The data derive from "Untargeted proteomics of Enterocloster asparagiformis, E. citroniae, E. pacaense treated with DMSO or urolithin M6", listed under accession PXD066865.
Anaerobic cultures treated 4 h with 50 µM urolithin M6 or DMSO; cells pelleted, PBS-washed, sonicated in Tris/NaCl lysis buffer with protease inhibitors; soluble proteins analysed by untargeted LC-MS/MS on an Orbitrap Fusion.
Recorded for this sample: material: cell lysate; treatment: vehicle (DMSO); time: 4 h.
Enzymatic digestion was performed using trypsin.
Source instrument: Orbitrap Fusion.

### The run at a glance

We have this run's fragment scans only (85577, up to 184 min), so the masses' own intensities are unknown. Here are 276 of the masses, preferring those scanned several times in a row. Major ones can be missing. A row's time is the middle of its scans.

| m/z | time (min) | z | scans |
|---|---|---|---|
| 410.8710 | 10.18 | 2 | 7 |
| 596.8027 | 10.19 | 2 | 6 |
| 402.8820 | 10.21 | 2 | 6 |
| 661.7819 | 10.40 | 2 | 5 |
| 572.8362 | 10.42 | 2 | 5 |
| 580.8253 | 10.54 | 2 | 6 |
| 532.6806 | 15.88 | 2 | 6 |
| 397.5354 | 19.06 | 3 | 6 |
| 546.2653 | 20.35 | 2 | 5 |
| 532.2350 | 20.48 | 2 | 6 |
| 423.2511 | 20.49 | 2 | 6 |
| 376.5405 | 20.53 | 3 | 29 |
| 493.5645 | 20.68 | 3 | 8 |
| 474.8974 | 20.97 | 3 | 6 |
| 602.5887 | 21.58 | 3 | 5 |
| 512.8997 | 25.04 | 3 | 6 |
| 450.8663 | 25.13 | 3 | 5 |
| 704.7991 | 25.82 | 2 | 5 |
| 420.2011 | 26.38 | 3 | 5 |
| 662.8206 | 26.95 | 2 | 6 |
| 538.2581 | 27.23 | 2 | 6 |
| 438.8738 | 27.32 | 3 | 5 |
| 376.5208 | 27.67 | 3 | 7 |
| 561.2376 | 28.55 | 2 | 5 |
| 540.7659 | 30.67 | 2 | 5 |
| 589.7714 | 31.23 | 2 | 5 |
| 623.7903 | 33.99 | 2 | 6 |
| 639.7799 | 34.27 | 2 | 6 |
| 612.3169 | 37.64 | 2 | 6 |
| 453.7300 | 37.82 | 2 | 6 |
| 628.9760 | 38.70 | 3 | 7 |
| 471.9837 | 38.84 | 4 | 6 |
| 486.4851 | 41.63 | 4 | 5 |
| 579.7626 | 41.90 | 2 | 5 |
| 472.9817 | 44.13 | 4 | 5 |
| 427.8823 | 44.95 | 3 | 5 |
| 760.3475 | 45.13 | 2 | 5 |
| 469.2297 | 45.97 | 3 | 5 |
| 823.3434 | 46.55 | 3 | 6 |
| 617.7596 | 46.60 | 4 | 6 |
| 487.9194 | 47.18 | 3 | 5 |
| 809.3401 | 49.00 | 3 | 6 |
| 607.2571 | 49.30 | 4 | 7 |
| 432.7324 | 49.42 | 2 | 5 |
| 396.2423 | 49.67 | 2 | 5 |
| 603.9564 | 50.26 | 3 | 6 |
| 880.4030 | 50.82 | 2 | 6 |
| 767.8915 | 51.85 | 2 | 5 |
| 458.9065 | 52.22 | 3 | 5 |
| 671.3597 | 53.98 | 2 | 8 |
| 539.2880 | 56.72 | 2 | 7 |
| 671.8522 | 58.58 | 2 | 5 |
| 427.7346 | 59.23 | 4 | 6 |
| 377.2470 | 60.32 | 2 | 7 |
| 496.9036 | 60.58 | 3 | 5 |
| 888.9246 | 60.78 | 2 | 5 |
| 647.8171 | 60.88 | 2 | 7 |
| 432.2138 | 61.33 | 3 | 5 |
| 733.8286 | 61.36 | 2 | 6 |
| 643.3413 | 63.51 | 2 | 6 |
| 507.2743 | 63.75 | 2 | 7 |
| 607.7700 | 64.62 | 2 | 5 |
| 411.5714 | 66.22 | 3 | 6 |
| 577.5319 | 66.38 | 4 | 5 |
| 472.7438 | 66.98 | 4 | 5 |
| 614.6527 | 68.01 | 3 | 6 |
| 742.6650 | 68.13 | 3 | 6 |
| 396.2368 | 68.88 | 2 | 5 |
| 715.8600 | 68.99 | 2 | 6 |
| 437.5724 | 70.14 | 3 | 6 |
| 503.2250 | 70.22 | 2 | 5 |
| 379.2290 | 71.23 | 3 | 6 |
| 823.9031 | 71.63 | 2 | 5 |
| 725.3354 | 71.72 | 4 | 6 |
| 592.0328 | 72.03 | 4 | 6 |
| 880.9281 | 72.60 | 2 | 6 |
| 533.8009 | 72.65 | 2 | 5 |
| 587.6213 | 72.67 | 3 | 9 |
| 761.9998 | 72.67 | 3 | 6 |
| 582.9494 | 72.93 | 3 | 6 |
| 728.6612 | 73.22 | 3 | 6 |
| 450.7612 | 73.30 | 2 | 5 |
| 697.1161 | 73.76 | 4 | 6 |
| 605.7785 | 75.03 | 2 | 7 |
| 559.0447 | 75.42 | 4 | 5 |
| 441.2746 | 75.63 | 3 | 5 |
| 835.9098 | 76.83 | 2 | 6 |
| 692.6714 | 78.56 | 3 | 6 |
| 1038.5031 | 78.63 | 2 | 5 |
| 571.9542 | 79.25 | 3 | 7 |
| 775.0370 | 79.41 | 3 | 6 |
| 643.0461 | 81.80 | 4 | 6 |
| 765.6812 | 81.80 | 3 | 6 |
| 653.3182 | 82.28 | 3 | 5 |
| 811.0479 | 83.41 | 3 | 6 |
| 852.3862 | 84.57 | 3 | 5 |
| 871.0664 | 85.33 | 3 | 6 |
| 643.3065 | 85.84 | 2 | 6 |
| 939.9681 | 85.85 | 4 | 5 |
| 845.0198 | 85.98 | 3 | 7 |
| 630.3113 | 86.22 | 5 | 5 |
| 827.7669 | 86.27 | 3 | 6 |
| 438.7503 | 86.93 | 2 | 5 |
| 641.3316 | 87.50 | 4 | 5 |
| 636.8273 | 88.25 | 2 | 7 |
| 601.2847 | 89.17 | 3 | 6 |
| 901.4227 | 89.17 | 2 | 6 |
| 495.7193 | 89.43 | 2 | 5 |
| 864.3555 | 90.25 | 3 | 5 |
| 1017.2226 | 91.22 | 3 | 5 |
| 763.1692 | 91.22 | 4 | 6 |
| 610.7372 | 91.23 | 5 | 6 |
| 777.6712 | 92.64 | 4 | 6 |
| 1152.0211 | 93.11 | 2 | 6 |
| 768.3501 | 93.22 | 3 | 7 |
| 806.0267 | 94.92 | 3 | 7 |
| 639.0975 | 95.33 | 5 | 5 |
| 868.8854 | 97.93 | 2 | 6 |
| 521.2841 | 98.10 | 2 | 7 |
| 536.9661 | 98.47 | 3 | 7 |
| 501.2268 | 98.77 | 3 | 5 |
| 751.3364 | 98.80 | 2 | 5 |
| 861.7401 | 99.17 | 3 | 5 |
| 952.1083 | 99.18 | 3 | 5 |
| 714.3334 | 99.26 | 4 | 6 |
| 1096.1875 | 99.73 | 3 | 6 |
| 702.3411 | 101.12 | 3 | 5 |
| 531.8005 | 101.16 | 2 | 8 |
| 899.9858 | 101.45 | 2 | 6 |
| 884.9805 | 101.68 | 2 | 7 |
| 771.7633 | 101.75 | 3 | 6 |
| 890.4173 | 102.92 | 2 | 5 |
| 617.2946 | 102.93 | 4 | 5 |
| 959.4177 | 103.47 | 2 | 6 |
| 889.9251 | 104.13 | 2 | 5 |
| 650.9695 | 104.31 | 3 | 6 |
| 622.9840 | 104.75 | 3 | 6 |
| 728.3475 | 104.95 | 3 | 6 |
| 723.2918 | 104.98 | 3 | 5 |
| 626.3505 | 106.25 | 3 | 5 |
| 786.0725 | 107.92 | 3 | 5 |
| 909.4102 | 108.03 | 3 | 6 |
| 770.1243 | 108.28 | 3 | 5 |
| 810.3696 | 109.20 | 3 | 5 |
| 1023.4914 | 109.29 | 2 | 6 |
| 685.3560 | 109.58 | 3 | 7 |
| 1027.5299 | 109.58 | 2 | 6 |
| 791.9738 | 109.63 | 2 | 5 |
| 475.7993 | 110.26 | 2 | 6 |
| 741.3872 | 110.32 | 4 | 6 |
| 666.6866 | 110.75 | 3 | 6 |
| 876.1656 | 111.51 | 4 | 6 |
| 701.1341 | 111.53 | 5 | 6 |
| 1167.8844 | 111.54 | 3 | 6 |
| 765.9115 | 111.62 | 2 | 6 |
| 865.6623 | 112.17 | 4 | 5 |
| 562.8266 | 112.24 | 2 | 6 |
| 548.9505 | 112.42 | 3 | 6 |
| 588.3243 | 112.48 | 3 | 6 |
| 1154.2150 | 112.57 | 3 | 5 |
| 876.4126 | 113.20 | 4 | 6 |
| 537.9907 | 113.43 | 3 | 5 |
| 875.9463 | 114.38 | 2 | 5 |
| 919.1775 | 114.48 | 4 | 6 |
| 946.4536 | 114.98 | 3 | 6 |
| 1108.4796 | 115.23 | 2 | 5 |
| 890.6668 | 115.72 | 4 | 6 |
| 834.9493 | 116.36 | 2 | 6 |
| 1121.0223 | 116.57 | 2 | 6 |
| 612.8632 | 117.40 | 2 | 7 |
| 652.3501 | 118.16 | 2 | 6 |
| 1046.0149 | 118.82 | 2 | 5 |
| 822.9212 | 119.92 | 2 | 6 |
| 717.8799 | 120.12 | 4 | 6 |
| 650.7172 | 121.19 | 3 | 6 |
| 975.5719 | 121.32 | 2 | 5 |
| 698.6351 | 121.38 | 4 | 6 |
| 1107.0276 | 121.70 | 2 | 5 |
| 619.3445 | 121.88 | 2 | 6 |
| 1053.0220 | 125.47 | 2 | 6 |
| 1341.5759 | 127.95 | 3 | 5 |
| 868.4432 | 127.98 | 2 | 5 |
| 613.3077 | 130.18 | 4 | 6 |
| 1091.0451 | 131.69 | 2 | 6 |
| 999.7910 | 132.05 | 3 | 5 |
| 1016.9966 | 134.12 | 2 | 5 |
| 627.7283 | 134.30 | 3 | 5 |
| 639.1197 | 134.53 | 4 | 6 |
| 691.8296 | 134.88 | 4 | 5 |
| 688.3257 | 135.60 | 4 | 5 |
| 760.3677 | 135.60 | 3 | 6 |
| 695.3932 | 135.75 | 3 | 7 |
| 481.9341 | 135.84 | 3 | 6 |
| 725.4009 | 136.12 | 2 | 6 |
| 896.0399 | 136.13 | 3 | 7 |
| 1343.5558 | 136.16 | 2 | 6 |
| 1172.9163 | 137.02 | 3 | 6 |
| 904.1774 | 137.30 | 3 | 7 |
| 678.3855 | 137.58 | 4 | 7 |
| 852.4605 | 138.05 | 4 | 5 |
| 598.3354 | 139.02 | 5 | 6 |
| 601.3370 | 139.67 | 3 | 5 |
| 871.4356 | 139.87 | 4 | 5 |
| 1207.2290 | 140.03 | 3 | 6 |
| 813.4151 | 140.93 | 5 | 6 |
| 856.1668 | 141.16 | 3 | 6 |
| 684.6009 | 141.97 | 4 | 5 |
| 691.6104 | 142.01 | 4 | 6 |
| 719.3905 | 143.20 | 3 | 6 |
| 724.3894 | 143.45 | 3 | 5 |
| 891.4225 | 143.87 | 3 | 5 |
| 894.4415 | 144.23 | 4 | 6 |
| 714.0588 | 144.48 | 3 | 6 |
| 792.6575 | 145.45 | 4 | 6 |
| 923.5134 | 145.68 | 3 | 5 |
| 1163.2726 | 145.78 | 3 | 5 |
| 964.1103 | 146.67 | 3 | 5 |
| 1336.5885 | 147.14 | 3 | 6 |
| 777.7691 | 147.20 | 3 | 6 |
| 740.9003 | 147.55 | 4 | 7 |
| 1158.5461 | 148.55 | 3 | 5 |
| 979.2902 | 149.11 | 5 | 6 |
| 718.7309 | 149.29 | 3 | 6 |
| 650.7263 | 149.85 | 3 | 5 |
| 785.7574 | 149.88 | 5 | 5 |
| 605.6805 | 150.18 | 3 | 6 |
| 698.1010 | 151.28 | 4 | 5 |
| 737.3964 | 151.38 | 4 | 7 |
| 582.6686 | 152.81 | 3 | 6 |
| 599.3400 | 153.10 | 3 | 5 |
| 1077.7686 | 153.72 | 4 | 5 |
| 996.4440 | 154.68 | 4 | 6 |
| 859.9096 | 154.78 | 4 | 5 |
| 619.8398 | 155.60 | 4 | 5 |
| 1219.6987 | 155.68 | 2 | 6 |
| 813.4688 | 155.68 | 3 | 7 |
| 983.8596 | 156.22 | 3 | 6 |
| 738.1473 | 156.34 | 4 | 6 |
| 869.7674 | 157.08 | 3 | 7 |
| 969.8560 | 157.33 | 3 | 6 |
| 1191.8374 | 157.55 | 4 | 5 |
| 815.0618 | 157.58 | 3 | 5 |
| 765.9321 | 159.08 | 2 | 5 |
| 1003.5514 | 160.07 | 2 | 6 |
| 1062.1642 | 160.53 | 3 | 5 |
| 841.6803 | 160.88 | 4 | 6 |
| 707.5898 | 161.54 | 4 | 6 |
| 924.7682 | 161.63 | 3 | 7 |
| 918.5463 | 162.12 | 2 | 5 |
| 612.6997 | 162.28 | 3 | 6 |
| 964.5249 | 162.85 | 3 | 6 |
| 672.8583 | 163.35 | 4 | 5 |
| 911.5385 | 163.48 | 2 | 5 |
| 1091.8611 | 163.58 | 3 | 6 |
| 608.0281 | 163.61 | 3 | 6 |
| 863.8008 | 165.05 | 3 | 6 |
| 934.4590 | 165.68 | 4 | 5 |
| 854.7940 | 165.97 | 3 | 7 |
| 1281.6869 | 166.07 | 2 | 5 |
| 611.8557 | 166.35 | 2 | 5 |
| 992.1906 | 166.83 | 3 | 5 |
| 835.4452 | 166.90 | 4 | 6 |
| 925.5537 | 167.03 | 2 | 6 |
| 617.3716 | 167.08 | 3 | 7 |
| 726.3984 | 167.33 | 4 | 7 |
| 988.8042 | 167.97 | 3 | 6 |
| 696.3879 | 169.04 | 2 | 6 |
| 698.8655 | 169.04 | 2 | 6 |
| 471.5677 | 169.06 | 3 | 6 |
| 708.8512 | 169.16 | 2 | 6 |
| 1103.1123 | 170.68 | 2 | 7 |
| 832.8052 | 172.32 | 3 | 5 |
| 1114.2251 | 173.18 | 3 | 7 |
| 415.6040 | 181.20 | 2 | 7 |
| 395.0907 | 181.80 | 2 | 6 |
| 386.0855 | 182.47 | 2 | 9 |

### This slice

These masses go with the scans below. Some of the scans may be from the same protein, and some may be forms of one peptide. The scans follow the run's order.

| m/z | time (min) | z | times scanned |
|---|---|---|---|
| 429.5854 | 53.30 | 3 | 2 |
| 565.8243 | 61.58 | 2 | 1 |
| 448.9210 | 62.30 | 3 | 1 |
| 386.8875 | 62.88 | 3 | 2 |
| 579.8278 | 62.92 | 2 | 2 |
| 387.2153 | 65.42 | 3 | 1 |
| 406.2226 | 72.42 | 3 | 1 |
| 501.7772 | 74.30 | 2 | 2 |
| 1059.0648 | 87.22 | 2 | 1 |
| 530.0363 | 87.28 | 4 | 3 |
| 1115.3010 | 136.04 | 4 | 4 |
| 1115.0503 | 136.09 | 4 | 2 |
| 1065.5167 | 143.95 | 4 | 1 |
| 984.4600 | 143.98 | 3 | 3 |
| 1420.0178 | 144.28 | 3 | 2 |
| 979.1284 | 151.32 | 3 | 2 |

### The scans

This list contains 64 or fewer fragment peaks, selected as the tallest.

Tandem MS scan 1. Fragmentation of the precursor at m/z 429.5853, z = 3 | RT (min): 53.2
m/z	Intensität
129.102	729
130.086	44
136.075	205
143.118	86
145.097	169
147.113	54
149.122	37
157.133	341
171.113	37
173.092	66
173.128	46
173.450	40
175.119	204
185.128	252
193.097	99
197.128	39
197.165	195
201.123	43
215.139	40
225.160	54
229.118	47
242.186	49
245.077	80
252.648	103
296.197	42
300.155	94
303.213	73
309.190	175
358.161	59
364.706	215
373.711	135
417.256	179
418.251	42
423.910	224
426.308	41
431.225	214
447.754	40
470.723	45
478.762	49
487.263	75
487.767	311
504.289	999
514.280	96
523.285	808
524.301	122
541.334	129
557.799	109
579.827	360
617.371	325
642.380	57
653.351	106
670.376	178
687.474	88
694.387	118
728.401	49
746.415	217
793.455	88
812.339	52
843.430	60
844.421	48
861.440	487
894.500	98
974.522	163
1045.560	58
Fragment annotation:
175.119,y(1)
303.213,y(2)
417.256,y(3)
504.289,y(4)
252.648,y(4)²⁺
617.371,y(5)
309.190,y(5)²⁺
746.415,y(6)
373.711,y(6)²⁺
861.440,y(7)
431.225,y(7)²⁺
974.522,y(8)
487.767,y(8)²⁺
1045.560,y(9)
523.285,y(9)²⁺
579.827,y(10)²⁺
242.186,b(2)
426.308,b(4)
541.334,b(5)
670.376,b(6)
487.263,y(4)-NH3
728.401,y(6)-H2O
364.706,y(6)-H2O²⁺
843.430,y(7)-H2O
844.421,y(7)-NH3
478.762,y(8)-H2O²⁺
514.280,y(9)-H2O²⁺
225.160,b(2)-NH3
296.197,b(3)-NH3
653.351,b(6)-NH3
642.380,a(6)
423.910,prec-NH3³⁺
157.133,internal-IA-CO
173.128,internal-LS-CO
185.128,internal-IA
201.123,internal-LS
229.118,internal-LD
245.077,internal-DE
300.155,internal-ALD
358.161,internal-LDE
Candidate peptides:
1. KIALDELSNKR - 99%
Protein: Phosphoenolpyruvate carboxykinase (ATP) (pckA, C0D045, [Clostridium] asparagiforme)

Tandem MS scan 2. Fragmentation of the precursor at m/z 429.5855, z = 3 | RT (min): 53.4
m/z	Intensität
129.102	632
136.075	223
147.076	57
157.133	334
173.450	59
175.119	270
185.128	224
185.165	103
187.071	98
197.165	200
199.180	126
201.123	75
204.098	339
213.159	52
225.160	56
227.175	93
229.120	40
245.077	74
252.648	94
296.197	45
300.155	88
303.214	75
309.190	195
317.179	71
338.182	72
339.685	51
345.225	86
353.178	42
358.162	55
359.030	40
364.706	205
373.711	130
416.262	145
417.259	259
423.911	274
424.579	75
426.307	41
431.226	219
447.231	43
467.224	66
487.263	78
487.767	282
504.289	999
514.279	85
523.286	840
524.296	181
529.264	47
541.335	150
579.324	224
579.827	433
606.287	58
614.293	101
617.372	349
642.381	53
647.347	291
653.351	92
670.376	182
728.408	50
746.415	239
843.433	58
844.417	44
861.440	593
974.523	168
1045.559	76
The same precursor as scan 1 and at about the same time. Recurring here: scan 1's y(6)²⁺, y(7), y(7)²⁺, y(8), y(8)²⁺, y(9), y(9)²⁺ and y(10)²⁺.
Fragment annotation:
175.119,y(1)
303.214,y(2)
417.259,y(3)
504.289,y(4)
252.648,y(4)²⁺
617.372,y(5)
309.190,y(5)²⁺
746.415,y(6)
373.711,y(6)²⁺
861.440,y(7)
431.226,y(7)²⁺
974.523,y(8)
487.767,y(8)²⁺
1045.559,y(9)
523.286,y(9)²⁺
579.827,y(10)²⁺
426.307,b(4)
541.335,b(5)
670.376,b(6)
487.263,y(4)-NH3
728.408,y(6)-H2O
364.706,y(6)-H2O²⁺
843.433,y(7)-H2O
844.417,y(7)-NH3
514.279,y(9)-H2O²⁺
225.160,b(2)-NH3
296.197,b(3)-NH3
653.351,b(6)-NH3
642.381,a(6)
423.911,prec-NH3³⁺
157.133,internal-IA-CO
185.128,internal-IA
201.123,internal-LS
229.120,internal-LD
245.077,internal-DE
300.155,internal-ALD
358.162,internal-LDE
Candidate peptides:
1. KIALDELSNKR - 99%
Protein: Phosphoenolpyruvate carboxykinase (ATP) (pckA, C0D045, [Clostridium] asparagiforme)
Probable co-eluting peptide: ADKQYVYAVAR [z=3] - b(2) 187.071, y(3) 345.225, y(4) 416.262, y(5) 579.324, b(5) 606.287

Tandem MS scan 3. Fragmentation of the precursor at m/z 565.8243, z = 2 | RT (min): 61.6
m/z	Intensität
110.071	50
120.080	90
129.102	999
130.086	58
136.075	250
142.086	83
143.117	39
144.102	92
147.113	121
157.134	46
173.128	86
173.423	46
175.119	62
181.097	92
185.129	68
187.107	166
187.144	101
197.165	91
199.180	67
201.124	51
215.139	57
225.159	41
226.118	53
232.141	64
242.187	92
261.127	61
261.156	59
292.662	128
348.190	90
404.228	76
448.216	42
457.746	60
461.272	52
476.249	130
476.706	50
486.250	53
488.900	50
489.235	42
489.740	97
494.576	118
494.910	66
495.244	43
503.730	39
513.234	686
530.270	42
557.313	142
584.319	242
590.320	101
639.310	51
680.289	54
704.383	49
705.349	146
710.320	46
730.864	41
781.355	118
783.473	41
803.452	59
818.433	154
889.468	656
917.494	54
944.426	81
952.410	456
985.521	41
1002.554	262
Against scan 1, the neutral mass is about 156.10 Da lighter. The peaks in common include scan 1's b(2). Moved by the same mass: that scan's y(2) to 147.113 (y(1) here), y(3) to 261.156 (y(2) here), y(4) to 348.190 (y(3) here), y(5) to 461.272 (y(4) here), y(6) to 590.320 (y(5) here).
Fragment annotation:
147.113,y(1)
261.156,y(2)
348.190,y(3)
461.272,y(4)
590.320,y(5)
705.349,y(6)
818.433,y(7)
889.468,y(8)
1002.554,y(9)
242.187,b(2)
783.473,b(7)
129.102,y(1)-H2O
130.086,y(1)-NH3
985.521,y(9)-NH3
225.159,b(2)-NH3
557.313,prec-NH3²⁺
Candidate peptides:
1. KIALDELSNK - 99%
Protein: Phosphoenolpyruvate carboxykinase (ATP) (pckA, C0D045, [Clostridium] asparagiforme)

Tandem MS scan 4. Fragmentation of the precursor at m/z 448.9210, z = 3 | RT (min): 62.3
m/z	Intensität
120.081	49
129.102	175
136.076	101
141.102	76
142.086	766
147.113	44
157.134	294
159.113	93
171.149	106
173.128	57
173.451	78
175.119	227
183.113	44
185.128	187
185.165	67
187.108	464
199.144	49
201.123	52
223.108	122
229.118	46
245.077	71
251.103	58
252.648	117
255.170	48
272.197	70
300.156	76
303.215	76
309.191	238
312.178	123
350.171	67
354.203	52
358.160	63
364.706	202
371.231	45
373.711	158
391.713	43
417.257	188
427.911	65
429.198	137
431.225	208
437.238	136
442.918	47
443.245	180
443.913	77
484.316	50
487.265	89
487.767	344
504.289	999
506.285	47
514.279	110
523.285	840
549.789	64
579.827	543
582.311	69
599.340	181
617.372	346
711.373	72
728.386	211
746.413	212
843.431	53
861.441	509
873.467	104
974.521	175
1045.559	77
Against scan 2, this peptide measures about 58.01 Da heavier. The peaks in common include that scan's y(6)²⁺, y(7), y(7)²⁺, y(8), y(8)²⁺, y(9), y(9)²⁺ and y(10)²⁺. Shifted by that mass: that scan's b(4) to 484.316, b(5) to 599.340, b(6) to 728.386.
Fragment annotation:
175.119,y(1)
303.215,y(2)
417.257,y(3)
504.289,y(4)
252.648,y(4)²⁺
617.372,y(5)
309.191,y(5)²⁺
746.413,y(6)
373.711,y(6)²⁺
861.441,y(7)
431.225,y(7)²⁺
974.521,y(8)
487.767,y(8)²⁺
1045.559,y(9)
523.285,y(9)²⁺
579.827,y(10)²⁺
371.231,b(3)
484.316,b(4)
599.340,b(5)
728.386,b(6)
487.265,y(4)-NH3
364.706,y(6)-H2O²⁺
843.431,y(7)-H2O
514.279,y(9)-H2O²⁺
142.086,b(2)-NH3²⁺
354.203,b(3)-NH3
582.311,b(5)-NH3
159.113,a(1)
272.197,a(2)
442.918,prec-H2O³⁺
443.245,prec-NH3³⁺
157.134,internal-IA-CO
173.128,internal-LS-CO
183.113,internal-LS-H2O
185.128,internal-IA
201.123,internal-LS
229.118,internal-LD
245.077,internal-DE
300.156,internal-ALD
358.160,internal-LDE
429.198,internal-ALDE
Candidate peptides:
1. K(+58.01)IALDELSNKR - 75%
Protein: Phosphoenolpyruvate carboxykinase (ATP) (pckA, C0D045, [Clostridium] asparagiforme), if the peptide is right

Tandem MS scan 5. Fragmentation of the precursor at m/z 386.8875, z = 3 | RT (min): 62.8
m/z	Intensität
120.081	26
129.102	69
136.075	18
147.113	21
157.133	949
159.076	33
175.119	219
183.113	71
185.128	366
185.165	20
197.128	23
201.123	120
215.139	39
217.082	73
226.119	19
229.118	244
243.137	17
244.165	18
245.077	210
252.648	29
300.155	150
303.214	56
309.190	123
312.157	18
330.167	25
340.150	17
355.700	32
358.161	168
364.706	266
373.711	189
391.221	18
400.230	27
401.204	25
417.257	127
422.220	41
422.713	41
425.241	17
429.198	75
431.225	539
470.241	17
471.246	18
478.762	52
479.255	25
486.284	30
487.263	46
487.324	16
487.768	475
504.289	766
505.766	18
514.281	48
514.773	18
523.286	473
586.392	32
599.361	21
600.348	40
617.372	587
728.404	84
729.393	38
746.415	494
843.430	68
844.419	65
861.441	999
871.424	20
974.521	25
Relative to scan 1, the neutral mass is about 128.09 Da lighter. The peaks in common include scan 1's y(5)²⁺, y(6), y(6)²⁺, y(7), y(7)²⁺, y(8), y(8)²⁺ and y(9)²⁺.
Fragment annotation:
175.119,y(1)
303.214,y(2)
417.257,y(3)
504.289,y(4)
252.648,y(4)²⁺
617.372,y(5)
309.190,y(5)²⁺
746.415,y(6)
373.711,y(6)²⁺
861.441,y(7)
431.225,y(7)²⁺
974.521,y(8)
487.768,y(8)²⁺
523.286,y(9)²⁺
185.128,b(2)
400.230,y(3)-NH3
486.284,y(4)-H2O
487.263,y(4)-NH3
599.361,y(5)-H2O
600.348,y(5)-NH3
728.404,y(6)-H2O
729.393,y(6)-NH3
364.706,y(6)-H2O²⁺
843.430,y(7)-H2O
844.419,y(7)-NH3
422.220,y(7)-H2O²⁺
422.713,y(7)-NH3²⁺
478.762,y(8)-H2O²⁺
479.255,y(8)-NH3²⁺
514.281,y(9)-H2O²⁺
514.773,y(9)-NH3²⁺
157.133,a(2)
183.113,internal-LS-H2O
201.123,internal-LS
217.082,internal-DE-CO
229.118,internal-LD
245.077,internal-DE
300.155,internal-ALD
312.157,internal-ELS-H2O
330.167,internal-ELS
340.150,internal-LDE-H2O
358.161,internal-LDE
429.198,internal-ALDE
471.246,internal-LDEL
Candidate peptides:
1. IALDELSNKR - 99%
Protein: Phosphoenolpyruvate carboxykinase (ATP) (pckA, C0D045, [Clostridium] asparagiforme)

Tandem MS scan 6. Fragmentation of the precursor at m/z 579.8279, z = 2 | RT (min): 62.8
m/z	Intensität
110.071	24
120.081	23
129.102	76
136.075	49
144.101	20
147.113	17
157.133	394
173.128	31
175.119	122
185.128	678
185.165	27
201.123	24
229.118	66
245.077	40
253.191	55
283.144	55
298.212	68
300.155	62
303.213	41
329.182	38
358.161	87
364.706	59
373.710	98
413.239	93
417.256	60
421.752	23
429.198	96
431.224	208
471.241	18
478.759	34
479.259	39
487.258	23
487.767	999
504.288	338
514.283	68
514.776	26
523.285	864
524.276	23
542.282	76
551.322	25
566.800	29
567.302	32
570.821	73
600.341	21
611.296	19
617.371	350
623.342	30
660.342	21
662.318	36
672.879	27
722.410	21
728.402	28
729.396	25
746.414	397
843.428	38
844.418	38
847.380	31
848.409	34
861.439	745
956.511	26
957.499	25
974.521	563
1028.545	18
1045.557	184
Same neutral mass as scan 5, at another charge and at about the same time. The peaks in common include scan 5's y(5), y(6), y(6)²⁺, y(7), y(7)²⁺, y(8), y(8)²⁺ and y(9)²⁺.
Fragment annotation:
175.119,y(1)
303.213,y(2)
417.256,y(3)
504.288,y(4)
617.371,y(5)
746.414,y(6)
373.710,y(6)²⁺
861.439,y(7)
431.224,y(7)²⁺
974.521,y(8)
487.767,y(8)²⁺
1045.557,y(9)
523.285,y(9)²⁺
185.128,b(2)
298.212,b(3)
413.239,b(4)
542.282,b(5)
487.258,y(4)-NH3
600.341,y(5)-NH3
728.402,y(6)-H2O
364.706,y(6)-H2O²⁺
843.428,y(7)-H2O
844.418,y(7)-NH3
956.511,y(8)-H2O
957.499,y(8)-NH3
478.759,y(8)-H2O²⁺
1028.545,y(9)-NH3
514.283,y(9)-H2O²⁺
514.776,y(9)-NH3²⁺
524.276,b(5)-H2O
157.133,a(2)
570.821,prec-H2O²⁺
173.128,internal-LS-CO
201.123,internal-LS
229.118,internal-LD
245.077,internal-DE
300.155,internal-ALD
358.161,internal-LDE
429.198,internal-ALDE
471.241,internal-LDEL
479.259,y(8)-H2O²⁺ M+1
Candidate peptides:
1. IALDELSNKR - 99%
Protein: Phosphoenolpyruvate carboxykinase (ATP) (pckA, C0D045, [Clostridium] asparagiforme)

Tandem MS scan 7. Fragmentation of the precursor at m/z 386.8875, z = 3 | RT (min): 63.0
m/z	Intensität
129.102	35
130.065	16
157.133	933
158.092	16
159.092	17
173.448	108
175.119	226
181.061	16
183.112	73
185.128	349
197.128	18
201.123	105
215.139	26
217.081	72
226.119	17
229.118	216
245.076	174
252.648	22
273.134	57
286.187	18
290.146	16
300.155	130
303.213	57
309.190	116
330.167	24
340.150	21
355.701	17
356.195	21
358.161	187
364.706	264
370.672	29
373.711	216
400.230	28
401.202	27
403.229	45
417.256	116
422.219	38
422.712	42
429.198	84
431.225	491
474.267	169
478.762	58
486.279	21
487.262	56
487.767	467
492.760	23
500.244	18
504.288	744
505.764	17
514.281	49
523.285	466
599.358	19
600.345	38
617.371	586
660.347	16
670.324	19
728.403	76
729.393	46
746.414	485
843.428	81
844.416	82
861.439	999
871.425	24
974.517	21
The same precursor as scan 5 and at about the same time. Recurring here: that scan's y(5)²⁺, y(6), y(6)²⁺, y(7), y(7)²⁺, y(8), y(8)²⁺ and y(9)²⁺.
Fragment annotation:
175.119,y(1)
303.213,y(2)
417.256,y(3)
504.288,y(4)
252.648,y(4)²⁺
617.371,y(5)
309.190,y(5)²⁺
746.414,y(6)
373.711,y(6)²⁺
861.439,y(7)
431.225,y(7)²⁺
974.517,y(8)
487.767,y(8)²⁺
523.285,y(9)²⁺
185.128,b(2)
158.092,y(1)-NH3
286.187,y(2)-NH3
400.230,y(3)-NH3
486.279,y(4)-H2O
487.262,y(4)-NH3
599.358,y(5)-H2O
600.345,y(5)-NH3
728.403,y(6)-H2O
729.393,y(6)-NH3
364.706,y(6)-H2O²⁺
843.428,y(7)-H2O
844.416,y(7)-NH3
422.219,y(7)-H2O²⁺
422.712,y(7)-NH3²⁺
478.762,y(8)-H2O²⁺
514.281,y(9)-H2O²⁺
157.133,a(2)
183.112,internal-LS-H2O
201.123,internal-LS
217.081,internal-DE-CO
229.118,internal-LD
245.076,internal-DE
300.155,internal-ALD
330.167,internal-ELS
340.150,internal-LDE-H2O
358.161,internal-LDE
429.198,internal-ALDE
Candidate peptides:
1. IALDELSNKR - 99%
Protein: Phosphoenolpyruvate carboxykinase (ATP) (pckA, C0D045, [Clostridium] asparagiforme)

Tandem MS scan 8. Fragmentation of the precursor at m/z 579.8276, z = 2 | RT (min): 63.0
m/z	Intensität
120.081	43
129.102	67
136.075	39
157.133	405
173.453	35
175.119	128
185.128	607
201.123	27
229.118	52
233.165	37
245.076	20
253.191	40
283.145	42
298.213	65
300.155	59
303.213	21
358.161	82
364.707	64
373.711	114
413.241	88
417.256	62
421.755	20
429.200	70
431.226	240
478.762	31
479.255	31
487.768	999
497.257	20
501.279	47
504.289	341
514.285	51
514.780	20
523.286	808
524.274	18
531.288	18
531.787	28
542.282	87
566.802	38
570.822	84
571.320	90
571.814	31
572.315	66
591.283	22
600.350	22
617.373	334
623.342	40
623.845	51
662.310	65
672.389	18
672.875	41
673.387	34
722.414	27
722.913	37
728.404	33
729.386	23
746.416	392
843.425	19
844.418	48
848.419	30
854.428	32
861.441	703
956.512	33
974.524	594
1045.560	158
Same neutral mass as scan 5, in a different charge state and at about the same time. Shared peaks include that scan's y(5), y(6), y(6)²⁺, y(7), y(7)²⁺, y(8), y(8)²⁺ and y(9)²⁺.
Fragment annotation:
175.119,y(1)
303.213,y(2)
417.256,y(3)
504.289,y(4)
617.373,y(5)
746.416,y(6)
373.711,y(6)²⁺
861.441,y(7)
431.226,y(7)²⁺
974.524,y(8)
487.768,y(8)²⁺
1045.560,y(9)
523.286,y(9)²⁺
185.128,b(2)
298.213,b(3)
413.241,b(4)
542.282,b(5)
600.350,y(5)-NH3
728.404,y(6)-H2O
729.386,y(6)-NH3
364.707,y(6)-H2O²⁺
843.425,y(7)-H2O
844.418,y(7)-NH3
956.512,y(8)-H2O
478.762,y(8)-H2O²⁺
479.255,y(8)-NH3²⁺
514.285,y(9)-H2O²⁺
524.274,b(5)-H2O
157.133,a(2)
570.822,prec-H2O²⁺
571.320,prec-NH3²⁺
201.123,internal-LS
229.118,internal-LD
245.076,internal-DE
300.155,internal-ALD
358.161,internal-LDE
429.200,internal-ALDE
Candidate peptides:
1. IALDELSNKR - 99%
Protein: Phosphoenolpyruvate carboxykinase (ATP) (pckA, C0D045, [Clostridium] asparagiforme)

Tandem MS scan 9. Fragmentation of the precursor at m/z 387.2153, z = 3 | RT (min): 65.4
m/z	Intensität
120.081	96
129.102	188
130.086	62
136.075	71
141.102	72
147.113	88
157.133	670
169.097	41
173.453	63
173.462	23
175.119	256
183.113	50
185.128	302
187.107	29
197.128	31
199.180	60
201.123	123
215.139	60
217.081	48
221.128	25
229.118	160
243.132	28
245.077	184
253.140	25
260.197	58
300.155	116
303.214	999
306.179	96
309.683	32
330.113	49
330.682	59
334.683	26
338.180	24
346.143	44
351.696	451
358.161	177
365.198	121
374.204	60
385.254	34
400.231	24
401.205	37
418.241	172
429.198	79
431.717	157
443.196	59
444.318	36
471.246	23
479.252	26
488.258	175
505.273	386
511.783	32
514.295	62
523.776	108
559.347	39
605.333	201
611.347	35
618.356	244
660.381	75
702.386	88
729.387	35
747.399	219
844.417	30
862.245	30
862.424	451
Relative to scan 6, the neutral mass is about 0.98 Da heavier. Recurring here: scan 6's b(2), y(1) and y(2). Moved by the same mass, divided by the ion's charge: scan 6's y(3) to 418.241, y(4) to 505.273, y(5) to 618.356, y(6) to 747.399, y(6)²⁺ to 374.204.
Fragment annotation:
175.119,y(1)
303.214,y(2)
418.241,y(3)
505.273,y(4)
253.140,y(4)²⁺
618.356,y(5)
309.683,y(5)²⁺
747.399,y(6)
374.204,y(6)²⁺
862.424,y(7)
431.717,y(7)²⁺
488.258,y(8)²⁺
523.776,y(9)²⁺
185.128,b(2)
400.231,y(3)-H2O
729.387,y(6)-H2O
365.198,y(6)-H2O²⁺
844.417,y(7)-H2O
479.252,y(8)-H2O²⁺
157.133,a(2)
183.113,internal-LS-H2O
201.123,internal-LS
215.139,internal-EL-CO
217.081,internal-DE-CO
229.118,internal-LD
243.132,internal-EL
245.077,internal-DE
300.155,internal-ALD
358.161,internal-LDE
429.198,internal-ALDE
471.246,internal-LDEL
Candidate peptides:
1. IALDELSN(+0.98)KR - 99%
Protein: Phosphoenolpyruvate carboxykinase (ATP) (pckA, C0D045, [Clostridium] asparagiforme)

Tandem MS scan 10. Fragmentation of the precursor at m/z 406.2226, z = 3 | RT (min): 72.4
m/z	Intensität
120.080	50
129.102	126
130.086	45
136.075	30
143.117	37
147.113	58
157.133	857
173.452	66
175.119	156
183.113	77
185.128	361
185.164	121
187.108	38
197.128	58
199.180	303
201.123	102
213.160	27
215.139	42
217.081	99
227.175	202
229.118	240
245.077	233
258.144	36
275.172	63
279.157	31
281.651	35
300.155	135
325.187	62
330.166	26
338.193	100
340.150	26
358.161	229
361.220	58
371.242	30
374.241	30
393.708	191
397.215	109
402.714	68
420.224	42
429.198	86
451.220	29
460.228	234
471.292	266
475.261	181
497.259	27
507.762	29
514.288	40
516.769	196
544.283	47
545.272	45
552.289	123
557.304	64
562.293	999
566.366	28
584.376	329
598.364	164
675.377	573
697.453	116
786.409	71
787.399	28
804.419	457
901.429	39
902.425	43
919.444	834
Relative to scan 6, the neutral mass is about 58.00 Da heavier. The peaks in common include that scan's b(2) and y(1). Shifted by that mass: that scan's y(2) to 361.220, y(3) to 475.261, y(4) to 562.293, y(5) to 675.377, y(6) to 804.419.
Fragment annotation:
175.119,y(1)
361.220,y(2)
475.261,y(3)
562.293,y(4)
281.651,y(4)²⁺
675.377,y(5)
338.193,y(5)²⁺
804.419,y(6)
402.714,y(6)²⁺
919.444,y(7)
460.228,y(7)²⁺
516.769,y(8)²⁺
552.289,y(9)²⁺
185.128,b(2)
544.283,y(4)-H2O
545.272,y(4)-NH3
786.409,y(6)-H2O
787.399,y(6)-NH3
393.708,y(6)-H2O²⁺
901.429,y(7)-H2O
902.425,y(7)-NH3
451.220,y(7)-H2O²⁺
507.762,y(8)-H2O²⁺
157.133,a(2)
183.113,internal-LS-H2O
201.123,internal-LS
217.081,internal-DE-CO
229.118,internal-LD
245.077,internal-DE
300.155,internal-ALD
330.166,internal-ELS
340.150,internal-LDE-H2O
358.161,internal-LDE
429.198,internal-ALDE
Candidate peptides:
1. IALDELSNK(+58.01)R - 75%
Protein: Phosphoenolpyruvate carboxykinase (ATP) (pckA, C0D045, [Clostridium] asparagiforme), if the peptide is right

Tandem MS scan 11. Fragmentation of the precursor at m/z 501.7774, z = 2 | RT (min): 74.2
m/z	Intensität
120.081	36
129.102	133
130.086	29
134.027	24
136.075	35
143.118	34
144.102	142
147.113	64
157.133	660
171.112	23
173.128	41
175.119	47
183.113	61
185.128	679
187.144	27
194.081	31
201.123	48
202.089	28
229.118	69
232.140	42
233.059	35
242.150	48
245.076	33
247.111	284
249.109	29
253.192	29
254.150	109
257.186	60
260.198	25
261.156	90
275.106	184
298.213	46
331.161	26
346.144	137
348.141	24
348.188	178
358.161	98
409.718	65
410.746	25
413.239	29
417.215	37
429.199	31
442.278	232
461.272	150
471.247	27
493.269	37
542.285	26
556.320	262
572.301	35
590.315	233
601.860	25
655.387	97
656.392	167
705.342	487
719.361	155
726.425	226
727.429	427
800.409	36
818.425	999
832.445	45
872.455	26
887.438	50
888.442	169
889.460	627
Compared with scan 3, this peptide measures about 128.09 Da lighter. The peaks in common include scan 3's y(1), y(2), y(3), y(4), y(5), y(6), y(7) and y(8).
Fragment annotation:
147.113,y(1)
261.156,y(2)
348.188,y(3)
461.272,y(4)
590.315,y(5)
705.342,y(6)
818.425,y(7)
409.718,y(7)²⁺
889.460,y(8)
185.128,b(2)
298.213,b(3)
413.239,b(4)
542.285,b(5)
129.102,y(1)-H2O
130.086,y(1)-NH3
331.161,y(3)-NH3
572.301,y(5)-H2O
800.409,y(7)-H2O
157.133,a(2)
493.269,prec-NH3²⁺
173.128,internal-LS-CO
183.113,internal-LS-H2O
201.123,internal-LS
229.118,internal-LD
245.076,internal-DE
358.161,internal-LDE
429.199,internal-ALDE
471.247,internal-LDEL
Candidate peptides:
1. IALDELSNK - 99%
Protein: Phosphoenolpyruvate carboxykinase (ATP) (pckA, C0D045, [Clostridium] asparagiforme)

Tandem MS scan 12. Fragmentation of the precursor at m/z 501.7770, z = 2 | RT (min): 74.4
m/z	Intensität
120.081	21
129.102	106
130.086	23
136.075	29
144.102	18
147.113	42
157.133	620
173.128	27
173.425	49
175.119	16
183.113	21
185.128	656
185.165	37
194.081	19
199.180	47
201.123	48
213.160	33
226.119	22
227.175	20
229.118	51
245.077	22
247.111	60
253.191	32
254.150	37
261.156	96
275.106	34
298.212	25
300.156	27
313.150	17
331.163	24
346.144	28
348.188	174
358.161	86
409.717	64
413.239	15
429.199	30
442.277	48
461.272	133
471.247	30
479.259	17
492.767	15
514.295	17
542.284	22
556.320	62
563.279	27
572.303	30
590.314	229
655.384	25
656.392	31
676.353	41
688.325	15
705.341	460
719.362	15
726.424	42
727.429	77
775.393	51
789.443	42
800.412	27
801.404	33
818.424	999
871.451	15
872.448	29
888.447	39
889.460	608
The same precursor as scan 11 and at about the same time. Shared peaks include scan 11's y(2), y(3), y(4), y(5), y(6), y(7), y(7)²⁺ and y(8).
Fragment annotation:
147.113,y(1)
261.156,y(2)
348.188,y(3)
461.272,y(4)
590.314,y(5)
705.341,y(6)
818.424,y(7)
409.717,y(7)²⁺
889.460,y(8)
185.128,b(2)
298.212,b(3)
413.239,b(4)
542.284,b(5)
129.102,y(1)-H2O
130.086,y(1)-NH3
331.163,y(3)-NH3
572.303,y(5)-H2O
800.412,y(7)-H2O
801.404,y(7)-NH3
871.451,y(8)-H2O
157.133,a(2)
492.767,prec-H2O²⁺
173.128,internal-LS-CO
183.113,internal-LS-H2O
201.123,internal-LS
229.118,internal-LD
245.077,internal-DE
300.156,internal-ALD
358.161,internal-LDE
429.199,internal-ALDE
471.247,internal-LDEL
Candidate peptides:
1. IALDELSNK - 99%
Protein: Phosphoenolpyruvate carboxykinase (ATP) (pckA, C0D045, [Clostridium] asparagiforme)

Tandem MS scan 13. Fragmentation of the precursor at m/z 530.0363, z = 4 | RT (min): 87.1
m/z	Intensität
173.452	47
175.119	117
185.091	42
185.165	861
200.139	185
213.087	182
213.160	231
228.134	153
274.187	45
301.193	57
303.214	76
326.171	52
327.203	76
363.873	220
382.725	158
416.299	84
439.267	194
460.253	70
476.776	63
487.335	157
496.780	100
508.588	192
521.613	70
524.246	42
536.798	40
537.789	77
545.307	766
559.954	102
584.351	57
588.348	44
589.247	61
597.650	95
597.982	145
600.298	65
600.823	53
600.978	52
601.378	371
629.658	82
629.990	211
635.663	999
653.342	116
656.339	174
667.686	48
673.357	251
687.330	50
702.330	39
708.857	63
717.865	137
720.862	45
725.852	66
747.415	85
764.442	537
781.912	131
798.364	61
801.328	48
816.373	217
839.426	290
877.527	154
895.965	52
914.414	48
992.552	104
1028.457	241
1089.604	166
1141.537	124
Fragment annotation:
175.119,y(1)
303.214,y(2)
416.299,y(3)
487.335,y(4)
601.378,y(5)
301.193,y(5)²⁺
764.442,y(6)
382.725,y(6)²⁺
877.527,y(7)
439.267,y(7)²⁺
992.552,y(8)
496.780,y(8)²⁺
1089.604,y(9)
545.307,y(9)²⁺
363.873,y(9)³⁺
653.342,y(11)²⁺
717.865,y(12)²⁺
781.912,y(13)²⁺
521.613,y(13)³⁺
839.426,y(14)²⁺
559.954,y(14)³⁺
895.965,y(15)²⁺
597.650,y(15)³⁺
635.663,y(16)³⁺
673.357,y(17)³⁺
213.160,b(2)
327.203,b(3)
200.139,y(3)-NH3²⁺
584.351,y(5)-NH3
747.415,y(6)-NH3
536.798,y(9)-NH3²⁺
600.823,y(10)-H2O²⁺
708.857,y(12)-H2O²⁺
185.165,a(2)
185.091,internal-PD-CO
213.087,internal-PD
228.134,internal-IN
326.171,internal-PDI
597.982,y(15)³⁺ M+1
Candidate peptides:
1. VINLDKESEPDIYNAIKR - 99%
Protein: Phosphoenolpyruvate carboxykinase (ATP) (pckA, C0D045, [Clostridium] asparagiforme)

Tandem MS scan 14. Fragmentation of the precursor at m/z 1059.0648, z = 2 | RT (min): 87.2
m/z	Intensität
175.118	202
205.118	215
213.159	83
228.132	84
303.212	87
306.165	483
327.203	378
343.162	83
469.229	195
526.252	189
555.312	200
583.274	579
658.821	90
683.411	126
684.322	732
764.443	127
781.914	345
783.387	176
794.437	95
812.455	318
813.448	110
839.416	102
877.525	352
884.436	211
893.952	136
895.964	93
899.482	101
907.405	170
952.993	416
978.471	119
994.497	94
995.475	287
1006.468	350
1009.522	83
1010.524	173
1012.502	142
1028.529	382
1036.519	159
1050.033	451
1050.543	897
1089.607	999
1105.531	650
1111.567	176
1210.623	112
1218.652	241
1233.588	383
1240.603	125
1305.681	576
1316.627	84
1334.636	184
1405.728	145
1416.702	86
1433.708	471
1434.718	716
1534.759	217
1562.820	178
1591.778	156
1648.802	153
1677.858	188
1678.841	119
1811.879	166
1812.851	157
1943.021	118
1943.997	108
Same neutral mass as scan 13, at another charge and at about the same time. Recurring here: that scan's y(1), y(2), y(6), y(7), y(9), y(13)²⁺, y(14)²⁺ and y(15)²⁺.
Fragment annotation:
175.118,y(1)
303.212,y(2)
764.443,y(6)
877.525,y(7)
1089.607,y(9)
1218.652,y(10)
1305.681,y(11)
1434.718,y(12)
1562.820,y(13)
781.914,y(13)²⁺
1677.858,y(14)
839.416,y(14)²⁺
895.964,y(15)²⁺
952.993,y(16)²⁺
1009.522,y(17)²⁺
213.159,b(2)
327.203,b(3)
555.312,b(5)
683.411,b(6)
812.455,b(7)
899.482,b(8)
1028.529,b(9)
1240.603,b(11)
1943.021,b(17)
1416.702,y(12)-H2O
794.437,b(7)-H2O
1010.524,b(9)-H2O
1050.543,prec-NH3²⁺
228.132,internal-IN
343.162,internal-NLD
Candidate peptides:
1. VINLDKESEPDIYNAIKR - 99%
Protein: Phosphoenolpyruvate carboxykinase (ATP) (pckA, C0D045, [Clostridium] asparagiforme)

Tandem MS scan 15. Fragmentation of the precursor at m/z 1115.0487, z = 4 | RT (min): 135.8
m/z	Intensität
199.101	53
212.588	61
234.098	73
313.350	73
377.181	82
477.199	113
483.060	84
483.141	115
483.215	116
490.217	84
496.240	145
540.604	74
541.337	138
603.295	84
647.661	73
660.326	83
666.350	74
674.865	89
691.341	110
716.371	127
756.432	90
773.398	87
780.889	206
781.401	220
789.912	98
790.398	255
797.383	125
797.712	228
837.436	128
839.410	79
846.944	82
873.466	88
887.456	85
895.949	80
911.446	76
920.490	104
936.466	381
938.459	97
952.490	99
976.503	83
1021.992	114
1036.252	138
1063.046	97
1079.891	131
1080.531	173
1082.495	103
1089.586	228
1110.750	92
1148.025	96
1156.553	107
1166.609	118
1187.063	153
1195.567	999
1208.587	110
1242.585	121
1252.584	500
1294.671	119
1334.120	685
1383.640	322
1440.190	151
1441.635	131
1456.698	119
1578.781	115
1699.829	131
Fragment annotation:
496.240,y(4)
839.410,y(7)
936.466,y(8)
1294.671,y(11)
1699.829,y(14)
1021.992,y(17)²⁺
1195.567,y(20)²⁺
797.383,y(20)³⁺
1252.584,y(21)²⁺
1334.120,y(22)²⁺
1383.640,y(23)²⁺
1440.190,y(24)²⁺
541.337,b(5)
756.432,b(7)
976.503,b(9)
1089.586,b(10)
674.865,b(13)²⁺
1578.781,b(15)
789.912,b(15)²⁺
1187.063,y(20)-NH3²⁺
666.350,b(13)-NH3²⁺
716.371,b(14)-H2O²⁺
780.889,b(15)-H2O²⁺
781.401,b(15)-NH3²⁺
837.436,b(16)-H2O²⁺
887.456,b(17)-NH3²⁺
377.181,internal-VYN
477.199,internal-PSYE
797.712,y(20)³⁺ M+1
Candidate peptides:
1. AKIDLSQYGITGTTEIVYNPSYETLFEEETKPTLEGYEK - 90%
Protein: Phosphoenolpyruvate carboxykinase (ATP) (pckA, C0D045, [Clostridium] asparagiforme)

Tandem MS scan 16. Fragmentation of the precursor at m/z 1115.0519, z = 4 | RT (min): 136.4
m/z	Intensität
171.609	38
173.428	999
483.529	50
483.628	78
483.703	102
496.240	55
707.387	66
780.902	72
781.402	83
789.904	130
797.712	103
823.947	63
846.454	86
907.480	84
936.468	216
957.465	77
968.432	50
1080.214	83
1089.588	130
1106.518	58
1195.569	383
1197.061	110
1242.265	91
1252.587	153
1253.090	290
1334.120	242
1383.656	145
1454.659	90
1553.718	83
The same precursor as scan 15. Shared peaks include that scan's b(10), b(15)²⁺, y(4), y(8), y(20)²⁺, y(21)²⁺, y(22)²⁺ and y(23)²⁺.
Fragment annotation:
496.240,y(4)
936.468,y(8)
957.465,y(16)²⁺
1195.569,y(20)²⁺
1252.587,y(21)²⁺
1334.120,y(22)²⁺
1383.656,y(23)²⁺
1089.588,b(10)
789.904,b(15)²⁺
846.454,b(16)²⁺
780.902,b(15)-H2O²⁺
781.402,b(15)-H2O²⁺ M+1
1253.090,y(21)²⁺ M+1
Candidate peptides:
1. AKIDLSQYGITGTTEIVYNPSYETLFEEETKPTLEGYEK - 60%
Protein: Phosphoenolpyruvate carboxykinase (ATP) (pckA, C0D045, [Clostridium] asparagiforme), if the peptide is right

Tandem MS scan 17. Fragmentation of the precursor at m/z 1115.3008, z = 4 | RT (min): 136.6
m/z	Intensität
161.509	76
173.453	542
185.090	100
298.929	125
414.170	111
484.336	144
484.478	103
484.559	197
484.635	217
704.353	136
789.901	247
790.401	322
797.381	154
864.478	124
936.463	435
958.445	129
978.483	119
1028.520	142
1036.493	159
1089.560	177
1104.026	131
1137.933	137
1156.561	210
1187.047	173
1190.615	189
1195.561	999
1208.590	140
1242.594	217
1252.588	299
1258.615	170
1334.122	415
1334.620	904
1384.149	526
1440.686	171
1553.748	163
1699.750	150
Fragment annotation:
936.463,y(8)
1195.561,y(20)²⁺
797.381,y(20)³⁺
1252.588,y(21)²⁺
1334.122,y(22)²⁺
789.901,b(15)²⁺
1187.047,y(20)-NH3²⁺
790.401,b(15)²⁺ M+1
1334.620,y(22)²⁺ M+1
Candidate peptides:
1. AKIDLSQYGITGTTEIVYNPSYETLFEEETKPTLEGYEK at M+1 - 60%
Protein: Phosphoenolpyruvate carboxykinase (ATP) (pckA, C0D045, [Clostridium] asparagiforme), if the peptide is right

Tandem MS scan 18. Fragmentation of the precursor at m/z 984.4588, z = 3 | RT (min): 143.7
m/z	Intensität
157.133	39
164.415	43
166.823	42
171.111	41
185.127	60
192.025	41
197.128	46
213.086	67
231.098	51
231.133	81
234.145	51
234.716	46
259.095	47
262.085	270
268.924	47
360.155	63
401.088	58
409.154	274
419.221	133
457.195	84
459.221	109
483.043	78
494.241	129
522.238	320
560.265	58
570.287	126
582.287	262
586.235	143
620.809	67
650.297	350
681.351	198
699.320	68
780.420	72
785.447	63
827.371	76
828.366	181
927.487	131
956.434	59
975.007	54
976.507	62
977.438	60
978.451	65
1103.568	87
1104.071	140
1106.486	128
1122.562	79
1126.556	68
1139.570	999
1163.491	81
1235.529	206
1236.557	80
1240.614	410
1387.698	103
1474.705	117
Fragment annotation:
234.145,y(2)
419.221,y(4)
582.287,y(5)
681.351,y(6)
780.420,y(7)
927.487,y(8)
1139.570,y(10)
570.287,y(10)²⁺
1240.614,y(11)
620.809,y(11)²⁺
1387.698,y(12)
1474.705,y(13)
262.085,b(2)
409.154,b(3)
522.238,b(4)
650.297,b(5)
977.438,b(8)
1106.486,b(9)
1235.529,b(10)
1122.562,y(10)-NH3
494.241,a(4)
978.451,prec-H2O³⁺
213.086,internal-PD
231.098,internal-TE
360.155,internal-PDF
457.195,internal-PTEE
459.221,internal-PDFV
586.235,internal-PTEEE
699.320,internal-PTEEEL
Candidate peptides:
1. NM(+15.99)FIQPTEEELESFTPDFVVYNASK - 99%
Protein: Phosphoenolpyruvate carboxykinase (ATP) (pckA, C0D045, [Clostridium] asparagiforme)

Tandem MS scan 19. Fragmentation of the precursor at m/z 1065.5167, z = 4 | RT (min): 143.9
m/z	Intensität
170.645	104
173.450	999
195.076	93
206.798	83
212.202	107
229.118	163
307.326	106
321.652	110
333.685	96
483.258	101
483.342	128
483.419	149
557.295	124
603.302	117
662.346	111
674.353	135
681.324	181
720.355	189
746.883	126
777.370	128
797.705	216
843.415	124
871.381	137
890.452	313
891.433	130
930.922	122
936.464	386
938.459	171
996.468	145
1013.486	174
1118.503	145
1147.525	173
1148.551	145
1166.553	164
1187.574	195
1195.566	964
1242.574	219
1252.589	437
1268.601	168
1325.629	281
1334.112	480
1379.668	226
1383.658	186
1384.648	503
Fragment annotation:
936.464,y(8)
1195.566,y(20)²⁺
1252.589,y(21)²⁺
1334.112,y(22)²⁺
1383.658,y(23)²⁺
229.118,b(2)
557.295,b(5)
720.355,b(6)
777.370,b(7)
890.452,b(8)
1379.668,b(13)
1013.486,y(17)-NH3²⁺
Candidate peptides:
1. IDLSQYGITGTTEIVYNPSYETLFEEETKPTLEGYEK at M+1 - 90%
Protein: Phosphoenolpyruvate carboxykinase (ATP) (pckA, C0D045, [Clostridium] asparagiforme)

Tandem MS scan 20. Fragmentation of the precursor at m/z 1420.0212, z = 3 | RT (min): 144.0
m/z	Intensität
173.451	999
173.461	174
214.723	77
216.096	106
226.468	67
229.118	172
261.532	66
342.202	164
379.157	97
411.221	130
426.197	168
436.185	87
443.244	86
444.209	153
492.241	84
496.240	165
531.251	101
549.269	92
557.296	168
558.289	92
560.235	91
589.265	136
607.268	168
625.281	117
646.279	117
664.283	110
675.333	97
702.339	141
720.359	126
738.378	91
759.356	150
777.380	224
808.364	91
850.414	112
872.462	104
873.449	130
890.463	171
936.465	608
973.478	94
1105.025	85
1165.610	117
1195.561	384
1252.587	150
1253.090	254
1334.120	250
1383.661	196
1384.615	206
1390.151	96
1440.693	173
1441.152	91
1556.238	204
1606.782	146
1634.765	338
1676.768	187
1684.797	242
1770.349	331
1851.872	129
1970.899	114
Relative to scan 15, this peptide measures about 199.12 Da lighter. Recurring here: that scan's y(4), y(8), y(20)²⁺, y(21)²⁺, y(22)²⁺ and y(23)²⁺. Shifted by that mass: that scan's b(7) to 557.296 (b(5) here), b(9) to 777.380 (b(7) here), b(10) to 890.463 (b(8) here).
Fragment annotation:
496.240,y(4)
625.281,y(5)
738.378,y(6)
936.465,y(8)
1165.610,y(10)
850.414,y(14)²⁺
1195.561,y(20)²⁺
1252.587,y(21)²⁺
1334.120,y(22)²⁺
1383.661,y(23)²⁺
1684.797,y(29)²⁺
229.118,b(2)
342.202,b(3)
557.296,b(5)
720.359,b(6)
777.380,b(7)
890.463,b(8)
607.268,y(5)-H2O
411.221,b(4)-H2O
702.339,b(6)-H2O
759.356,b(7)-H2O
872.462,b(8)-H2O
216.096,internal-SQ
436.185,internal-SQYG
444.209,internal-DLSQ
1253.090,y(21)²⁺ M+1
Candidate peptides:
1. IDLSQYGITGTTEIVYNPSYETLFEEETKPTLEGYEK - 90%
Protein: Phosphoenolpyruvate carboxykinase (ATP) (pckA, C0D045, [Clostridium] asparagiforme)

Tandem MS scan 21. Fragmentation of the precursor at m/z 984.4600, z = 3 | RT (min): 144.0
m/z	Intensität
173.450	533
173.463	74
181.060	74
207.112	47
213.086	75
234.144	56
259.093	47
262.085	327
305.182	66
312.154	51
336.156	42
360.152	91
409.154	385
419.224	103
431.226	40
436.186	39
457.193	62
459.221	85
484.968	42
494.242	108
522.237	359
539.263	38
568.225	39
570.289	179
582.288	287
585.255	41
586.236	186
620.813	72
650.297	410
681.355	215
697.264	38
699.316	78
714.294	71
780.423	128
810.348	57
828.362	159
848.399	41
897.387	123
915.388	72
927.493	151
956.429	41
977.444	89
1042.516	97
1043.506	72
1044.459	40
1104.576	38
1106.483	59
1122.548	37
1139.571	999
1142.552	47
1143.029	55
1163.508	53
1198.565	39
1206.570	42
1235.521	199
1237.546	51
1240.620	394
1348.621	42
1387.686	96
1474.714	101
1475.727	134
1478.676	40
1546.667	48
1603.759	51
Same precursor as scan 18 and at about the same time. Shared peaks include that scan's y(7), y(8), y(10), y(10)²⁺, y(11), y(11)²⁺, y(12) and y(13).
Fragment annotation:
234.144,y(2)
305.182,y(3)
419.224,y(4)
582.288,y(5)
681.355,y(6)
780.423,y(7)
927.493,y(8)
1042.516,y(9)
1139.571,y(10)
570.289,y(10)²⁺
1240.620,y(11)
620.813,y(11)²⁺
1387.686,y(12)
1474.714,y(13)
1603.759,y(14)
262.085,b(2)
409.154,b(3)
522.237,b(4)
650.297,b(5)
848.399,b(7)
977.444,b(8)
1106.483,b(9)
1235.521,b(10)
1122.548,y(10)-NH3
1143.029,y(20)-NH3²⁺
1206.570,y(21)-H2O²⁺
1546.667,b(13)-H2O
494.242,a(4)
213.086,internal-PD
259.093,internal-EE
336.156,internal-SFT
360.152,internal-PDF
457.193,internal-PTEE
459.221,internal-PDFV
586.236,internal-PTEEE
699.316,internal-PTEEEL
1475.727,y(13) M+1
Candidate peptides:
1. NM(+15.99)FIQPTEEELESFTPDFVVYNASK - 99%
Protein: Phosphoenolpyruvate carboxykinase (ATP) (pckA, C0D045, [Clostridium] asparagiforme)

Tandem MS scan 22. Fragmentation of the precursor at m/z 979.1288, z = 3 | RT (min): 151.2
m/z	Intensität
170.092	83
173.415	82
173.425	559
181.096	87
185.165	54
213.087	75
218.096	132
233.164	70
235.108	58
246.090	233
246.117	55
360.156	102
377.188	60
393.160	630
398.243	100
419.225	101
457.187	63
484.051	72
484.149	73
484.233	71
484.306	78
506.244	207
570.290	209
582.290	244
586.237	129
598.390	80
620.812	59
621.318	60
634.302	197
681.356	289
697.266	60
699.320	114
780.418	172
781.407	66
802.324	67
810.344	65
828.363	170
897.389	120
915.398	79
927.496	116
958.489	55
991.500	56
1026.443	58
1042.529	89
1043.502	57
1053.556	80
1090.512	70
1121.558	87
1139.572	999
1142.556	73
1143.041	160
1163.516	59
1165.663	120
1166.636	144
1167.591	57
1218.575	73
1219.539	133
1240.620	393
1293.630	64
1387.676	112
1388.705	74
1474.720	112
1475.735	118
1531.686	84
Against scan 18, the neutral mass is about 15.99 Da lighter. Shared peaks include that scan's y(7), y(8), y(10), y(10)²⁺, y(11), y(11)²⁺, y(12) and y(13). Moved by the same mass: that scan's b(2) to 246.090, b(3) to 393.160, b(4) to 506.244, b(5) to 634.302, b(10) to 1219.539.
Fragment annotation:
419.225,y(4)
582.290,y(5)
681.356,y(6)
780.418,y(7)
927.496,y(8)
1042.529,y(9)
1139.572,y(10)
570.290,y(10)²⁺
1240.620,y(11)
620.812,y(11)²⁺
1387.676,y(12)
1474.720,y(13)
246.090,b(2)
393.160,b(3)
506.244,b(4)
634.302,b(5)
1219.539,b(10)
1121.558,y(10)-H2O
1143.041,y(20)-NH3²⁺
218.096,a(2)
213.087,internal-PD
235.108,internal-SF
360.156,internal-PDF
586.237,internal-PTEEE
699.320,internal-PTEEEL
621.318,y(11)²⁺ M+1
1475.735,y(13) M+1
Candidate peptides:
1. NMFIQPTEEELESFTPDFVVYNASK - 99%
Protein: Phosphoenolpyruvate carboxykinase (ATP) (pckA, C0D045, [Clostridium] asparagiforme)

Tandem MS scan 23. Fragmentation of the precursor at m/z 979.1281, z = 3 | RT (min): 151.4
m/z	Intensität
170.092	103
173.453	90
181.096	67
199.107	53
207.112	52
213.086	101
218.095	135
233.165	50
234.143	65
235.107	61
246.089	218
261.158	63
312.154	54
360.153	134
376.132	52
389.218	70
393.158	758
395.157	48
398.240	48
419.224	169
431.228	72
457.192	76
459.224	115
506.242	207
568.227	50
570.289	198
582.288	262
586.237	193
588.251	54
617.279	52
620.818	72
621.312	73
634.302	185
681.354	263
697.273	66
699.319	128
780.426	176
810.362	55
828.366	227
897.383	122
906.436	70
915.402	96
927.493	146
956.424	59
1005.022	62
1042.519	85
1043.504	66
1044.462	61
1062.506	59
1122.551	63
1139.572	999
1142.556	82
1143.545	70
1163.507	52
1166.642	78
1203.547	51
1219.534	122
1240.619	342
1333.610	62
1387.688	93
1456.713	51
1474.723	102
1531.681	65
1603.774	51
The same precursor as scan 22 and at about the same time. Recurring here: scan 22's y(8), y(9), y(10), y(10)²⁺, y(11), y(11)²⁺, y(12) and y(13).
Fragment annotation:
234.143,y(2)
419.224,y(4)
582.288,y(5)
681.354,y(6)
780.426,y(7)
927.493,y(8)
1042.519,y(9)
1139.572,y(10)
570.289,y(10)²⁺
1240.619,y(11)
620.818,y(11)²⁺
1387.688,y(12)
1474.723,y(13)
1603.774,y(14)
246.089,b(2)
393.158,b(3)
506.242,b(4)
634.302,b(5)
1219.534,b(10)
1122.551,y(10)-NH3
1456.713,y(13)-H2O
376.132,b(3)-NH3
617.279,b(5)-NH3
218.095,a(2)
181.096,internal-PT-H2O
199.107,internal-PT
207.112,internal-SF-CO
213.086,internal-PD
233.165,internal-FI-CO
235.107,internal-SF
261.158,internal-FI
360.153,internal-PDF
389.218,internal-FIQ
457.192,internal-PTEE
459.224,internal-PDFV
586.237,internal-PTEEE
699.319,internal-PTEEEL
Candidate peptides:
1. NMFIQPTEEELESFTPDFVVYNASK - 99%
Protein: Phosphoenolpyruvate carboxykinase (ATP) (pckA, C0D045, [Clostridium] asparagiforme)

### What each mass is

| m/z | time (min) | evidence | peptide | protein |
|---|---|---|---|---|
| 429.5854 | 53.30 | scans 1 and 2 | KIALDELSNKR | pckA |
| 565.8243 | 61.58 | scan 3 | KIALDELSNK | pckA |
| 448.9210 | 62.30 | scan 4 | K(+58.01)IALDELSNKR (uncertain) | pckA, if the peptide is right |
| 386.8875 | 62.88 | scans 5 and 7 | IALDELSNKR | pckA |
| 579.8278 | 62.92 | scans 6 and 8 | IALDELSNKR | pckA |
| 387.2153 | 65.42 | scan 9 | IALDELSN(+0.98)KR | pckA |
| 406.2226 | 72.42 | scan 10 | IALDELSNK(+58.01)R (uncertain) | pckA, if the peptide is right |
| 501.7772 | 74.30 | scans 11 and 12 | IALDELSNK | pckA |
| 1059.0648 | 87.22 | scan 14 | VINLDKESEPDIYNAIKR | pckA |
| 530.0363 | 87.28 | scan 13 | VINLDKESEPDIYNAIKR | pckA |
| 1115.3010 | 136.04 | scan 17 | AKIDLSQYGITGTTEIVYNPSYETLFEEETKPTLEGYEK at M+1 (uncertain) | pckA, if the peptide is right |
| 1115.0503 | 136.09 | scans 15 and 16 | AKIDLSQYGITGTTEIVYNPSYETLFEEETKPTLEGYEK | pckA |
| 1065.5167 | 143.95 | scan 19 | IDLSQYGITGTTEIVYNPSYETLFEEETKPTLEGYEK at M+1 | pckA |
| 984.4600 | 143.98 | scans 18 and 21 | NM(+15.99)FIQPTEEELESFTPDFVVYNASK | pckA |
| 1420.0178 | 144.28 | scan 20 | IDLSQYGITGTTEIVYNPSYETLFEEETKPTLEGYEK | pckA |
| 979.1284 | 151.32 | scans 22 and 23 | NMFIQPTEEELESFTPDFVVYNASK | pckA |

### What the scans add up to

- Scans 1, 2, 3, 5, 6, 7, 8, 9, 11, 12, 13, 14, 15, 18, 19, 20, 21, 22 and 23: 8 peptides of Phosphoenolpyruvate carboxykinase (ATP) (pckA, C0D045, [Clostridium] asparagiforme). These scans cover residues 2-40, 100-110, 143-167 and 283-300 of its 534 residues. Scans 4, 10, 16 and 17 may belong here too.